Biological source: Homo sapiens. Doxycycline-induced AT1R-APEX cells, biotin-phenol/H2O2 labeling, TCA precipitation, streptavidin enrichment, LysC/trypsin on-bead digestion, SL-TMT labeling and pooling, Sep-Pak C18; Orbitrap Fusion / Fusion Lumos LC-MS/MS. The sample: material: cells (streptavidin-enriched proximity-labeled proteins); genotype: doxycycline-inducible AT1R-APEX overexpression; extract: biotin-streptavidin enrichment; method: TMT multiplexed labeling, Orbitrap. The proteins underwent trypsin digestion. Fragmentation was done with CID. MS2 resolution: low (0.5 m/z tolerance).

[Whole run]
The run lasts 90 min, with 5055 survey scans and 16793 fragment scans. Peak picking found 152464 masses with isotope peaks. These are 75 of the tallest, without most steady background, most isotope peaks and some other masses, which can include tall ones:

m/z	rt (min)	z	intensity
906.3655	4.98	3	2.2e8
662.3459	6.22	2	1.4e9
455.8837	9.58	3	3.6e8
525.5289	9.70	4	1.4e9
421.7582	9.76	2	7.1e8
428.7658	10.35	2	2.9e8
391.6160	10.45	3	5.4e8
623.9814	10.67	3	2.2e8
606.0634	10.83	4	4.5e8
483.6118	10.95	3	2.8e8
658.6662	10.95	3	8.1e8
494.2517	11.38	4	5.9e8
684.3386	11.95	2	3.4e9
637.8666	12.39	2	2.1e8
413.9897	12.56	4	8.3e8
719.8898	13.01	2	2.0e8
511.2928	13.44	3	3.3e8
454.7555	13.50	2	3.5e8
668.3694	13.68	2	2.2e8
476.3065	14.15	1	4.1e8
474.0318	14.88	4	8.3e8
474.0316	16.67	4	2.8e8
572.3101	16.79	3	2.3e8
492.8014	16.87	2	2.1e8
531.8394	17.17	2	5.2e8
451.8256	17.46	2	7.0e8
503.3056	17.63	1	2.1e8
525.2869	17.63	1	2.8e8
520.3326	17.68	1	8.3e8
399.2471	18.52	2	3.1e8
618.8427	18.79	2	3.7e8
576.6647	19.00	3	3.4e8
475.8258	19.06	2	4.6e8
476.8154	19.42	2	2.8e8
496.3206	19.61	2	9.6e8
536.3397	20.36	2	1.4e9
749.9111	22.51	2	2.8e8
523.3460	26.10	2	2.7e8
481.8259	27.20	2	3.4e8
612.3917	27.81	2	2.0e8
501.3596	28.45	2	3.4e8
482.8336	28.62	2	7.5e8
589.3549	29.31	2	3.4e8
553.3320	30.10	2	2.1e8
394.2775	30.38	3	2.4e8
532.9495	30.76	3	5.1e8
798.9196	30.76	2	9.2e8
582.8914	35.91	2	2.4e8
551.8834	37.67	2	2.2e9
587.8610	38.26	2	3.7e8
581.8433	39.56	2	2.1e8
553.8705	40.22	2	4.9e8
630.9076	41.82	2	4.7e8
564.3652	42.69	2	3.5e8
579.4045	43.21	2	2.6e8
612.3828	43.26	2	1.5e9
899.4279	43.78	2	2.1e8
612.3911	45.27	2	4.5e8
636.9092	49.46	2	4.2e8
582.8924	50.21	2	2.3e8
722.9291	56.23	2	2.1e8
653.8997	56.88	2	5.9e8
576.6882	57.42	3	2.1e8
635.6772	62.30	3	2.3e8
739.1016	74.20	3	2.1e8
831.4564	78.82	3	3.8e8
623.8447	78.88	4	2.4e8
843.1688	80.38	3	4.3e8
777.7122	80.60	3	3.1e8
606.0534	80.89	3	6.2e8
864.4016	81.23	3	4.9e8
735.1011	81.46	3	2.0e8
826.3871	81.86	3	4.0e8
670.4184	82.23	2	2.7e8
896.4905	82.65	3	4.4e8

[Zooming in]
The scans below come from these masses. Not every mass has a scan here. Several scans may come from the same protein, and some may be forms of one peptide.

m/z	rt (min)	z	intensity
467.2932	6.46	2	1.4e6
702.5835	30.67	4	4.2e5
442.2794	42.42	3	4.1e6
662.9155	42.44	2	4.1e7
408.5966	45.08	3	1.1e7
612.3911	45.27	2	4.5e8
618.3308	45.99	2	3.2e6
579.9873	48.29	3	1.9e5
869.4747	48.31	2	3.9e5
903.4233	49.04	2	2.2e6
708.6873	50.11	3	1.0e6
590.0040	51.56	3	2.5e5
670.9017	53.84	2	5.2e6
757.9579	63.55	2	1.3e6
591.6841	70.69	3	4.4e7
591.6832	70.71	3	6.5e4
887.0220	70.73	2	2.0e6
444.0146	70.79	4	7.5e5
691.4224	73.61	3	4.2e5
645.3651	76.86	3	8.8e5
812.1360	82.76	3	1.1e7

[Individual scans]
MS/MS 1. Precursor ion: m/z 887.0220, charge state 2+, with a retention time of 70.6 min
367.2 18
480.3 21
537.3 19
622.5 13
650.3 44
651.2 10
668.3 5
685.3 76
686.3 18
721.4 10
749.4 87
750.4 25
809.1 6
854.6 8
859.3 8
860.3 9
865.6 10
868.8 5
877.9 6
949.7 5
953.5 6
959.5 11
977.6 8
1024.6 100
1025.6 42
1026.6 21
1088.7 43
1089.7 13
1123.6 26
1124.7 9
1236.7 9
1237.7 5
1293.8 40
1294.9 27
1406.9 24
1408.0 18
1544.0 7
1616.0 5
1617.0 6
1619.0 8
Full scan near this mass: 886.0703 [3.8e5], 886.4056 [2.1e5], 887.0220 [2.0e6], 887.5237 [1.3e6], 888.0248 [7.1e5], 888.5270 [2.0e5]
Ions assigned: [(685.3, "y6"), (1024.6, "y9 +PLE"), (1123.6, "y10 +V"), (1236.7, "y11 +L"), (1293.8, "y12 +G"), (1406.9, "y13 +L"), (367.2, "b1 +[TMT6plex]-H"), (480.3, "b2 +L"), (537.3, "b3 +G"), (650.3, "b4 +L"), (749.4, "b5 +V"), (959.5, "b7 +PL"), (1088.7, "b8 +E"), (668.3, "y6-NH3"), (622.5, "a4"), (721.4, "a5"), (877.9, "precursor-H2O^2"), (651.2, "b4+i"), (686.3, "y6+i"), (750.4, "b5+i"), (1025.6, "y9+i"), (1089.7, "b8+i"), (1124.7, "y10+i"), (1237.7, "y11+i"), (1294.9, "y12+i"), (1408.0, "y13+i")]
Ranking:
#1 [TMT6plex]-HLGLVPLEPGGWLR (confident)

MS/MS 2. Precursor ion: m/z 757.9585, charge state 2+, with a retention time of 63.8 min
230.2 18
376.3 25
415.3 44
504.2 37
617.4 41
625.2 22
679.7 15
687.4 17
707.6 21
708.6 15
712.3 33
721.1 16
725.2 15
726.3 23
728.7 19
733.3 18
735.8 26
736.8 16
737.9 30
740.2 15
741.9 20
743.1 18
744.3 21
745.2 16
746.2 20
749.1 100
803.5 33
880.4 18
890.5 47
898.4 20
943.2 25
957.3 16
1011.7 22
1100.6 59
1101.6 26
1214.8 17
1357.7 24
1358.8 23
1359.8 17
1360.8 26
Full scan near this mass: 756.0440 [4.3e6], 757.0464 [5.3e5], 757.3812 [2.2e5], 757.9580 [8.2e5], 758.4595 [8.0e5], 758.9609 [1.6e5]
Ions assigned: [(376.3, "y1 +K[TMT6plex]"), (504.2, "y2 +Q"), (617.4, "y3 +I"), (803.5, "y4 +W"), (890.5, "y5 +S"), (1100.6, "y7 +PL"), (1214.8, "y8 +N"), (415.3, "b2 +[TMT6plex]-AN"), (625.2, "b4 +PL"), (712.3, "b5 +S"), (898.4, "b6 +W"), (1011.7, "b7 +I"), (880.4, "b6-H2O"), (749.1, "precursor-H2O^2"), (1101.6, "y7+i")]
Ranking:
#1 [TMT6plex]-ANPLSWIQK[TMT6plex] (confident)

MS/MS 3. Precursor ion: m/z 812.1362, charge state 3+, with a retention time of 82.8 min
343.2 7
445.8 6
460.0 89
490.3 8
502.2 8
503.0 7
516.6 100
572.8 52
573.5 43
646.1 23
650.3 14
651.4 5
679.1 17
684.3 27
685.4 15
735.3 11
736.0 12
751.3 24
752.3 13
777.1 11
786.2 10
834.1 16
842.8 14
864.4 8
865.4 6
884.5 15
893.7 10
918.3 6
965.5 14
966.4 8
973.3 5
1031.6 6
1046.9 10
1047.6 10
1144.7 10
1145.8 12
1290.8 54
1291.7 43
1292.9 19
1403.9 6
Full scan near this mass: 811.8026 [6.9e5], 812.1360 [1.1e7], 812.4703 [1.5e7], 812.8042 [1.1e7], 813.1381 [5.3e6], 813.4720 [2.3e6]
Ions assigned: [(490.3, "y2 +NK[TMT6plex]"), (650.3, "y3 +C[Carbamidomethyl]"), (751.3, "y4 +T"), (864.4, "y5 +L"), (965.5, "y6 +T"), (1290.8, "y9 +PDI"), (646.1, "y9^2"), (1403.9, "y10 +L"), (1046.9, "y16^2"), (343.2, "b1 +[TMT6plex]-I"), (684.3, "b4 +PML"), (918.3, "b6 +PH"), (460.0, "b6^2"), (1031.6, "b7 +L"), (516.6, "b7^2"), (1144.7, "b8 +L"), (572.8, "b8^2"), (679.1, "b10^2 +PD"), (735.3, "b11^2 +I"), (786.2, "b12^2 +T"), (842.8, "b13^2 +L"), (973.3, "b15^2 +TC[Carbamidomethyl]"), (777.1, "b12-H2O^2"), (884.5, "b14-H2O^2 or b14-NH3^2"), (651.4, "y3+i"), (685.4, "b4+i"), (752.3, "y4+i"), (966.4, "y6+i"), (1291.7, "y9+i")]
Ranking:
#1 [TMT6plex]-IPMLPHLLPDITLTC[Carbamidomethyl]NK[TMT6plex] (confident)

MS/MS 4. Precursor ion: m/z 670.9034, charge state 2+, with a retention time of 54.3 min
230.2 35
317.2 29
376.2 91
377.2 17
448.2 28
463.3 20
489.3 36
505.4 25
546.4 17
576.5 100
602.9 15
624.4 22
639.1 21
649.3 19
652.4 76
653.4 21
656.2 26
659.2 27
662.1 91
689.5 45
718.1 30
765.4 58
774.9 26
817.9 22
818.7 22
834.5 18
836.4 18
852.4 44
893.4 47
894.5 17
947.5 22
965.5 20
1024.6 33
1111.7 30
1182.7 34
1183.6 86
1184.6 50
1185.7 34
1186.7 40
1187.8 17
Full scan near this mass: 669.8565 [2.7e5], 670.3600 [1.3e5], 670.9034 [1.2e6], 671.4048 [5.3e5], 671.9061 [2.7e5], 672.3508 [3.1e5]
Ions assigned: [(376.2, "y1 +K[TMT6plex]"), (489.3, "y2 +I"), (576.5, "y3 +S"), (689.5, "y4 +L"), (836.4, "y5 +F"), (893.4, "y6 +G"), (1024.6, "y7 +M"), (317.2, "b1 +[TMT6plex]-S"), (448.2, "b2 +M"), (505.4, "b3 +G"), (652.4, "b4 +F"), (765.4, "b5 +L"), (852.4, "b6 +S"), (965.5, "b7 +I"), (834.5, "b6-H2O"), (947.5, "b7-H2O"), (662.1, "precursor-H2O^2"), (377.2, "y1+i"), (653.4, "b4+i"), (894.5, "y6+i")]
Ranking:
#1 [TMT6plex]-SMGFLSIK[TMT6plex] (confident)

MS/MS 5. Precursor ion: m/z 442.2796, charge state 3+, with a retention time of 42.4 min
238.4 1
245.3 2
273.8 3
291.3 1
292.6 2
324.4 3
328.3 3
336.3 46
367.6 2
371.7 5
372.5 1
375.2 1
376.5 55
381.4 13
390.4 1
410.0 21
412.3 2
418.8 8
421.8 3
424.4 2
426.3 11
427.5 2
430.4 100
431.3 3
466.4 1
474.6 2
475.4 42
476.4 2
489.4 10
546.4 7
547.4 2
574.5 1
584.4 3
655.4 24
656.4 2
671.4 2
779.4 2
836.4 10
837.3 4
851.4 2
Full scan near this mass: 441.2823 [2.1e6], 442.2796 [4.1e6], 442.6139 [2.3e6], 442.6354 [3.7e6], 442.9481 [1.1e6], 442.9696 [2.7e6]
Ions assigned: [(376.5, "y1 +K[TMT6plex]"), (489.4, "y2 +L"), (245.3, "y2^2"), (546.4, "y3 +G"), (273.8, "y3^2"), (324.4, "y4^2 +T"), (367.6, "y5^2 +S"), (779.4, "b5"), (836.4, "b6 +G"), (475.4, "b7^2 +L"), (381.4, "b5-H2O^2"), (410.0, "b6-H2O^2 or y6-NH3^2"), (547.4, "y3+i"), (837.3, "b6+i")]
Ranking:
#1 [TMT6plex]-LFTSTGLK[TMT6plex] (confident)

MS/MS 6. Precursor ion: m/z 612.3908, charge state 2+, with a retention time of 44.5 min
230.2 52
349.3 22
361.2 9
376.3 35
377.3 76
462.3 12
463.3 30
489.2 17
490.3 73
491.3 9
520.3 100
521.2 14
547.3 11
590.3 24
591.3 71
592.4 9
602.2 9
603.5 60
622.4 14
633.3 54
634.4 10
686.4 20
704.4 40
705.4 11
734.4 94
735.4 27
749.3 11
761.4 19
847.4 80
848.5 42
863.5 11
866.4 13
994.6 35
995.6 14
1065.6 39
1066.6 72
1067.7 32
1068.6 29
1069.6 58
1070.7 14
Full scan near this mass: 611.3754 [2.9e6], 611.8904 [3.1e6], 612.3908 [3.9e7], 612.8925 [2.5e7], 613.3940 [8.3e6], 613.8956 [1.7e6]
Ions assigned: [(376.3, "y1 +K[TMT6plex]"), (463.3, "y2 +S"), (520.3, "y3 +G"), (633.3, "y4 +L"), (734.4, "y5 +T"), (847.4, "y6 +L"), (377.3, "b1 +[TMT6plex]-F"), (490.3, "b2 +L"), (591.3, "b3 +T"), (704.4, "b4 +L"), (761.4, "b5 +G"), (686.4, "b4-H2O"), (349.3, "a1"), (462.3, "a2"), (603.5, "precursor-H2O^2"), (491.3, "b2+i"), (521.2, "y3+i"), (592.4, "b3+i"), (634.4, "y4+i"), (705.4, "b4+i"), (735.4, "y5+i")]
Ranking:
#1 [TMT6plex]-FLTLGSK[TMT6plex] (confident)

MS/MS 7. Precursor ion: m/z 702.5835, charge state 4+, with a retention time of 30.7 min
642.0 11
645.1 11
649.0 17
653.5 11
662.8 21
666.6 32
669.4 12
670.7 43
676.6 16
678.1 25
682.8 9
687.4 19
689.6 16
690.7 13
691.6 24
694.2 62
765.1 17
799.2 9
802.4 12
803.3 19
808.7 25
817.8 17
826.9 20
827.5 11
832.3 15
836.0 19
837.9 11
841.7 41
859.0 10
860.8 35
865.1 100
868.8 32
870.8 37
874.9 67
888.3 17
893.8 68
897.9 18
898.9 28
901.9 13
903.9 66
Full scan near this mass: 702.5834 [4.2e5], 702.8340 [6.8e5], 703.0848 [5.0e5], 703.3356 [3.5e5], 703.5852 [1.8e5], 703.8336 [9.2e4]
Ions assigned: -
Ranking: unidentified

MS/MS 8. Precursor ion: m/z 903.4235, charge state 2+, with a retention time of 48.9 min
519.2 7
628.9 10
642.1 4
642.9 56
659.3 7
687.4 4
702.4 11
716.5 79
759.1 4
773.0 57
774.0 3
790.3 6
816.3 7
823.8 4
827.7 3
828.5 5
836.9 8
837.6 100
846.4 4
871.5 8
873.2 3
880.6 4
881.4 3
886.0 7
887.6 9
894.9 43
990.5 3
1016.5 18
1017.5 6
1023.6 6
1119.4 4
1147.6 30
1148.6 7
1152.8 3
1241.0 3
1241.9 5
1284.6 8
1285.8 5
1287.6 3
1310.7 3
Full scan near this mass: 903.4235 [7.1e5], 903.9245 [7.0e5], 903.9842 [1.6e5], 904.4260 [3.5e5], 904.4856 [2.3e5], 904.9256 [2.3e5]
Ions assigned: [(659.3, "y5"), (790.3, "y6 +M"), (990.5, "y8 +AE"), (1119.4, "y9 +E"), (1287.6, "y11 +PA"), (519.2, "b3 +[TMT6plex]-GMT"), (687.4, "b5 +PA"), (816.3, "b6 +E"), (887.6, "b7 +A"), (1016.5, "b8 +E"), (1147.6, "b9 +M"), (1284.6, "b10 +H"), (642.9, "b10^2"), (716.5, "b11^2 +F"), (773.0, "b12^2 +L"), (837.6, "b13^2 +E"), (1017.5, "b8+i"), (1148.6, "b9+i"), (1285.8, "b10+i")]
Ranking:
#1 [TMT6plex]-GMTPAEAEMHFLEN (confident)

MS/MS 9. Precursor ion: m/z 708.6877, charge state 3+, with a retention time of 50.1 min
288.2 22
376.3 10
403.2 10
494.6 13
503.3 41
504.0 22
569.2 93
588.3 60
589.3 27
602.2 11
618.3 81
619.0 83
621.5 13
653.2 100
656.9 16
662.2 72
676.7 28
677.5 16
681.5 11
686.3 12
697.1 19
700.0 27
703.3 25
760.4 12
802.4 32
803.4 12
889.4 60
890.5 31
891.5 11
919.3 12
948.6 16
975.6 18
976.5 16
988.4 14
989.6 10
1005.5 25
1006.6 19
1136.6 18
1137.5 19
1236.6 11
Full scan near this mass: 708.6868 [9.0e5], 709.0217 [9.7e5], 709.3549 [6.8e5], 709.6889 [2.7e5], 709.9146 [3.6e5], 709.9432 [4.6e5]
Ions assigned: [(288.2, "y2 +IR"), (403.2, "y3 +D"), (588.3, "y5 +GQ"), (703.3, "y6 +D"), (802.4, "y7 +V"), (889.4, "y8 +S"), (988.4, "y9 +V"), (494.6, "y9^2"), (653.2, "y12^2 +EGM"), (621.5, "b3 +[TMT6plex]-LYD"), (948.6, "b6 +PTE"), (1005.5, "b7 +G"), (503.3, "b7^2"), (1136.6, "b8 +M"), (569.2, "b8^2"), (618.3, "b9^2 +V"), (662.2, "b10^2 +S"), (919.3, "b15^2"), (975.6, "b16^2 +I"), (686.3, "y6-NH3"), (589.3, "y5+i"), (803.4, "y7+i"), (890.5, "y8+i"), (989.6, "y9+i"), (1006.6, "b7+i")]
Ranking:
#1 [TMT6plex]-LYDPTEGMVSVDGQDIR (confident)

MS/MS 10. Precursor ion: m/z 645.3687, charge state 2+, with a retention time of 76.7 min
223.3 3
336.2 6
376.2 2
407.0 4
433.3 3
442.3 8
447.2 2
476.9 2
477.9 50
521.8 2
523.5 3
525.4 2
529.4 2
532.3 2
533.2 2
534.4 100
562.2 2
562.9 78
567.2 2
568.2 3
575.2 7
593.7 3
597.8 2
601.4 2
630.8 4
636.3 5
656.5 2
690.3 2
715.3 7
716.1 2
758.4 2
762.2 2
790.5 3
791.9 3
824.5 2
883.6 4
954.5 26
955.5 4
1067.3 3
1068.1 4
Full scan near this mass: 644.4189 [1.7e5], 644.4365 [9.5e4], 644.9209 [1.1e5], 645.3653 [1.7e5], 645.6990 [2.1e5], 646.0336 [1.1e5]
Ions assigned: [(223.3, "y2 +GF"), (336.2, "y3 +L"), (477.9, "y5 +AA"), (575.2, "y6 +P"), (715.3, "b5"), (883.6, "b7 +PA"), (954.5, "b8 +A"), (955.5, "b8+i")]
Ranking:
#1 [TMT6plex]-VSLADPAALGF (confident)

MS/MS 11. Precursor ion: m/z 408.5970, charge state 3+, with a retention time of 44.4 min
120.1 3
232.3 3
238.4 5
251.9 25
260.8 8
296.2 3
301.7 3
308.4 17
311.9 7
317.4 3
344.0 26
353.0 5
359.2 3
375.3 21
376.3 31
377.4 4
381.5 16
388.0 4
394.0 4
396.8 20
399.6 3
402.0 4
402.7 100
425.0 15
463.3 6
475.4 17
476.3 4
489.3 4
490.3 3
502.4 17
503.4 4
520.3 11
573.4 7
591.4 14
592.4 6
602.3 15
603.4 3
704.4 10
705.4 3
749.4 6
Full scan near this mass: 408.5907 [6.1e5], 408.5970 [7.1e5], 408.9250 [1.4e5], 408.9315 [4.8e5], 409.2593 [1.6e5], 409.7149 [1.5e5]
Same neutral mass as scan 6, in a different charge state and at about the same time. Shared peaks include scan 6's b3, b4, y1, y2 and y3.
Ions assigned: [(376.3, "y1 +K[TMT6plex]"), (463.3, "y2 +S"), (232.3, "y2^2"), (520.3, "y3 +G"), (260.8, "y3^2"), (317.4, "y4^2 +L"), (591.4, "b3 +[TMT6plex]-FLT"), (704.4, "b4 +L"), (353.0, "b4^2"), (381.5, "b5^2 +G"), (425.0, "b6^2 +S"), (502.4, "y3-H2O"), (308.4, "y4-H2O^2"), (573.4, "b3-H2O"), (344.0, "b4-H2O^2"), (402.7, "precursor-H2O^3"), (120.1, "F immonium"), (592.4, "b3+i"), (705.4, "b4+i")]
Ranking:
#1 [TMT6plex]-FLTLGSK[TMT6plex] (confident)

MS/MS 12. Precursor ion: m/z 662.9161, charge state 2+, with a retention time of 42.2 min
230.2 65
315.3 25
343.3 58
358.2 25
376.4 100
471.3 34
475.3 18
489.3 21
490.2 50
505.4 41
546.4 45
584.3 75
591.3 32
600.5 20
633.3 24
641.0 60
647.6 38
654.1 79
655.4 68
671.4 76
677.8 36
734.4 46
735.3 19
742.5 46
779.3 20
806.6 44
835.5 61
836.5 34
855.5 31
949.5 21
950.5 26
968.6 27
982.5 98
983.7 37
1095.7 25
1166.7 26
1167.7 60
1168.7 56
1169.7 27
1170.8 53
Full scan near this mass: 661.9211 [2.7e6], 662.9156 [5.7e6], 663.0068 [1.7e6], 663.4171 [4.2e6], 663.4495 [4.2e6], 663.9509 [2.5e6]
The same neutral mass as scan 5, in a different charge state and at about the same time. Shared peaks include scan 5's b5, y1, y2 and y3.
Ions assigned: [(376.4, "y1 +K[TMT6plex]"), (489.3, "y2 +L"), (546.4, "y3 +G"), (647.6, "y4 +T"), (734.4, "y5 +S"), (835.5, "y6 +T"), (982.5, "y7 +F"), (343.3, "b1 +[TMT6plex]-L"), (490.2, "b2 +F"), (591.3, "b3 +T"), (779.3, "b5 +ST"), (949.5, "b7 +GL"), (358.2, "y1-H2O"), (471.3, "y2-H2O"), (315.3, "a1"), (654.1, "precursor-H2O^2"), (735.3, "y5+i"), (983.7, "y7+i")]
Ranking:
#1 [TMT6plex]-LFTSTGLK[TMT6plex] (confident)

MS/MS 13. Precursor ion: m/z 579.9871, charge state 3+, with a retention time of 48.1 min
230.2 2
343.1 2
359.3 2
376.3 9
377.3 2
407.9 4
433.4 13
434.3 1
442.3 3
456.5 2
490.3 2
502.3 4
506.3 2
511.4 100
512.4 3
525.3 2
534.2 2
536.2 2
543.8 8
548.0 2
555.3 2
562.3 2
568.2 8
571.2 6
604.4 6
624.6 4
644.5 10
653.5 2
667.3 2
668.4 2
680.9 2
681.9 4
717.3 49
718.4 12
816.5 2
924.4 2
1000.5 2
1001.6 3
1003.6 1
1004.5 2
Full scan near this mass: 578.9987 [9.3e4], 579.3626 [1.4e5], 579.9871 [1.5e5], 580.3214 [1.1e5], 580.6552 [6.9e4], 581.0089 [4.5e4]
Ions assigned: [(376.3, "y1 +K[TMT6plex]"), (433.4, "y2 +G"), (667.3, "y4 +SF"), (924.4, "y6 +PC[Carbamidomethyl]"), (511.4, "y7^2 +P"), (568.2, "y8^2 +L"), (604.4, "b4"), (717.3, "b5 +L"), (407.9, "b6^2 +P"), (456.5, "b7^2 +P"), (653.5, "b10^2 +C[Carbamidomethyl]SF"), (681.9, "b11^2 +G"), (562.3, "y3-H2O"), (502.3, "y7-H2O^2"), (644.5, "b10-H2O^2"), (377.3, "y1+i"), (434.3, "y2+i"), (718.4, "b5+i")]
Ranking:
#1 [TMT6plex]-GSMVLPPC[Carbamidomethyl]SFGK[TMT6plex] (confident)

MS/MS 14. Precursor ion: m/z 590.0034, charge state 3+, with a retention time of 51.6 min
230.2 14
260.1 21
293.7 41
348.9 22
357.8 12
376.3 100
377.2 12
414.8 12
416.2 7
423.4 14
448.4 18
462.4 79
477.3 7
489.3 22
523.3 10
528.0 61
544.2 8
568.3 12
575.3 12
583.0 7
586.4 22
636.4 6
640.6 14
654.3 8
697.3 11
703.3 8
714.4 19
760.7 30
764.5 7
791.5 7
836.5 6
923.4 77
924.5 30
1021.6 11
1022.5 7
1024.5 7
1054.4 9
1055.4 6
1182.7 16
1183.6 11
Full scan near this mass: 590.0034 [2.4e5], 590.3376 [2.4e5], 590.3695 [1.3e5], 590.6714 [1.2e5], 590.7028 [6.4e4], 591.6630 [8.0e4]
Ions assigned: [(376.3, "y1 +K[TMT6plex]"), (489.3, "y2 +L"), (586.4, "y3 +P"), (293.7, "y3^2"), (714.4, "y4 +Q"), (357.8, "y4^2"), (423.4, "y5^2 +M"), (575.3, "b3 +[TMT6plex]-TLM"), (703.3, "b4 +Q"), (760.7, "b5 +G"), (923.4, "b6 +Y"), (462.4, "b6^2"), (1054.4, "b7 +M"), (528.0, "b7^2"), (1182.7, "b8 +Q"), (640.6, "b9^2 +P"), (568.3, "y3-H2O"), (583.0, "b8-H2O^2"), (416.2, "a2"), (697.3, "y4-NH3 or b10^2"), (377.2, "y1+i"), (924.5, "b6+i"), (1055.4, "b7+i"), (1183.6, "b8+i")]
Ranking:
#1 [TMT6plex]-TLMQGYMQPLK[TMT6plex] (confident)

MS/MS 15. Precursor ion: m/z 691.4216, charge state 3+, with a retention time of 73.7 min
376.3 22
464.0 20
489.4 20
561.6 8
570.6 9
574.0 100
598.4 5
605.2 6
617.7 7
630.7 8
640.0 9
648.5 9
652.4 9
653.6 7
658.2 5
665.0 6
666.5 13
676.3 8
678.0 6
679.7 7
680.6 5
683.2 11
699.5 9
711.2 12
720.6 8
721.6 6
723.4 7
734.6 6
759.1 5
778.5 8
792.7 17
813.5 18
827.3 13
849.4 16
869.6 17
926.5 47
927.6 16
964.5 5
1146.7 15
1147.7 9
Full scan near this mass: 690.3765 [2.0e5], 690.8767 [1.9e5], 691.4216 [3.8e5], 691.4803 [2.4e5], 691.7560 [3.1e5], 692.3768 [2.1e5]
Ions assigned: [(376.3, "y1 +K[TMT6plex]"), (489.4, "y2 +I"), (652.4, "y3 +Y"), (723.4, "y4 +A"), (1146.7, "y9"), (574.0, "y9^2"), (630.7, "y10^2 +I"), (598.4, "b4"), (813.5, "b6 +SQ"), (926.5, "b7 +I"), (464.0, "b7^2"), (640.0, "b11^2"), (711.2, "b13^2 +AA"), (792.7, "b14^2 +Y"), (849.4, "b15^2 +I"), (666.5, "b12-H2O^2"), (927.6, "b7+i"), (1147.7, "y9+i")]
Ranking:
#1 [TMT6plex]-AALLSQIPGPTAAYIK[TMT6plex] (fairly confident)

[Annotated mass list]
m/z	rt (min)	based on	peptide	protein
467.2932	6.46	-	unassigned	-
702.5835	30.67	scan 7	unassigned	-
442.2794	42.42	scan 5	[TMT6plex]-LFTSTGLK[TMT6plex]	AKAP12
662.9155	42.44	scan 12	[TMT6plex]-LFTSTGLK[TMT6plex]	AKAP12
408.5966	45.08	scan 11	[TMT6plex]-FLTLGSK[TMT6plex]	EPB41L3 (or a close relative)
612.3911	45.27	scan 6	[TMT6plex]-FLTLGSK[TMT6plex]	EPB41L3 (or a close relative)
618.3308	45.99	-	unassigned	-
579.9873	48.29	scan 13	[TMT6plex]-GSMVLPPC[Carbamidomethyl]SFGK[TMT6plex]	RAPGEF6
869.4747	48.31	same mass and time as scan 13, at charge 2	[TMT6plex]-GSMVLPPC[Carbamidomethyl]SFGK[TMT6plex]	RAPGEF6
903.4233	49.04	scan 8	[TMT6plex]-GMTPAEAEMHFLEN	EPB41L3
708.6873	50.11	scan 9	[TMT6plex]-LYDPTEGMVSVDGQDIR	ABCB1
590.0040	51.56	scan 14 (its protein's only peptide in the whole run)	[TMT6plex]-TLMQGYMQPLK[TMT6plex]	ARHGEF17 (rests on one peptide)
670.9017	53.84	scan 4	[TMT6plex]-SMGFLSIK[TMT6plex]	PTPN13
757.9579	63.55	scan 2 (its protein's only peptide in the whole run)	[TMT6plex]-ANPLSWIQK[TMT6plex]	DIP2A (rests on one peptide)
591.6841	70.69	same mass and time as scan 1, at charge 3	[TMT6plex]-HLGLVPLEPGGWLR	IRS4
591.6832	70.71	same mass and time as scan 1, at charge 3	[TMT6plex]-HLGLVPLEPGGWLR	IRS4
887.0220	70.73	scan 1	[TMT6plex]-HLGLVPLEPGGWLR	IRS4
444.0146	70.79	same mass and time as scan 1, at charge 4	[TMT6plex]-HLGLVPLEPGGWLR	IRS4
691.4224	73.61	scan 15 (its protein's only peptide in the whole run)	[TMT6plex]-AALLSQIPGPTAAYIK[TMT6plex]	PPFIBP2 (rests on one peptide)
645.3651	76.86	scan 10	[TMT6plex]-VSLADPAALGF	PTPN13
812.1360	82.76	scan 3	[TMT6plex]-IPMLPHLLPDITLTC[Carbamidomethyl]NK[TMT6plex]	PTPN13

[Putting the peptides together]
- Scans 3, 4 and 10: 3 peptides of Tyrosine-protein phosphatase non-receptor type 13 (PTPN13, Q12923). These scans cover residues 39-49, 240-247 and 1874-1890 of its 2485 residues.
- Scans 6, 8 and 11: 2 peptides of Band 4.1-like protein 3 (EPB41L3, Q9Y2J2). These scans cover residues 276-289 and 399-405 of its 1087 residues. 1 of the peptides could also come from a close relative.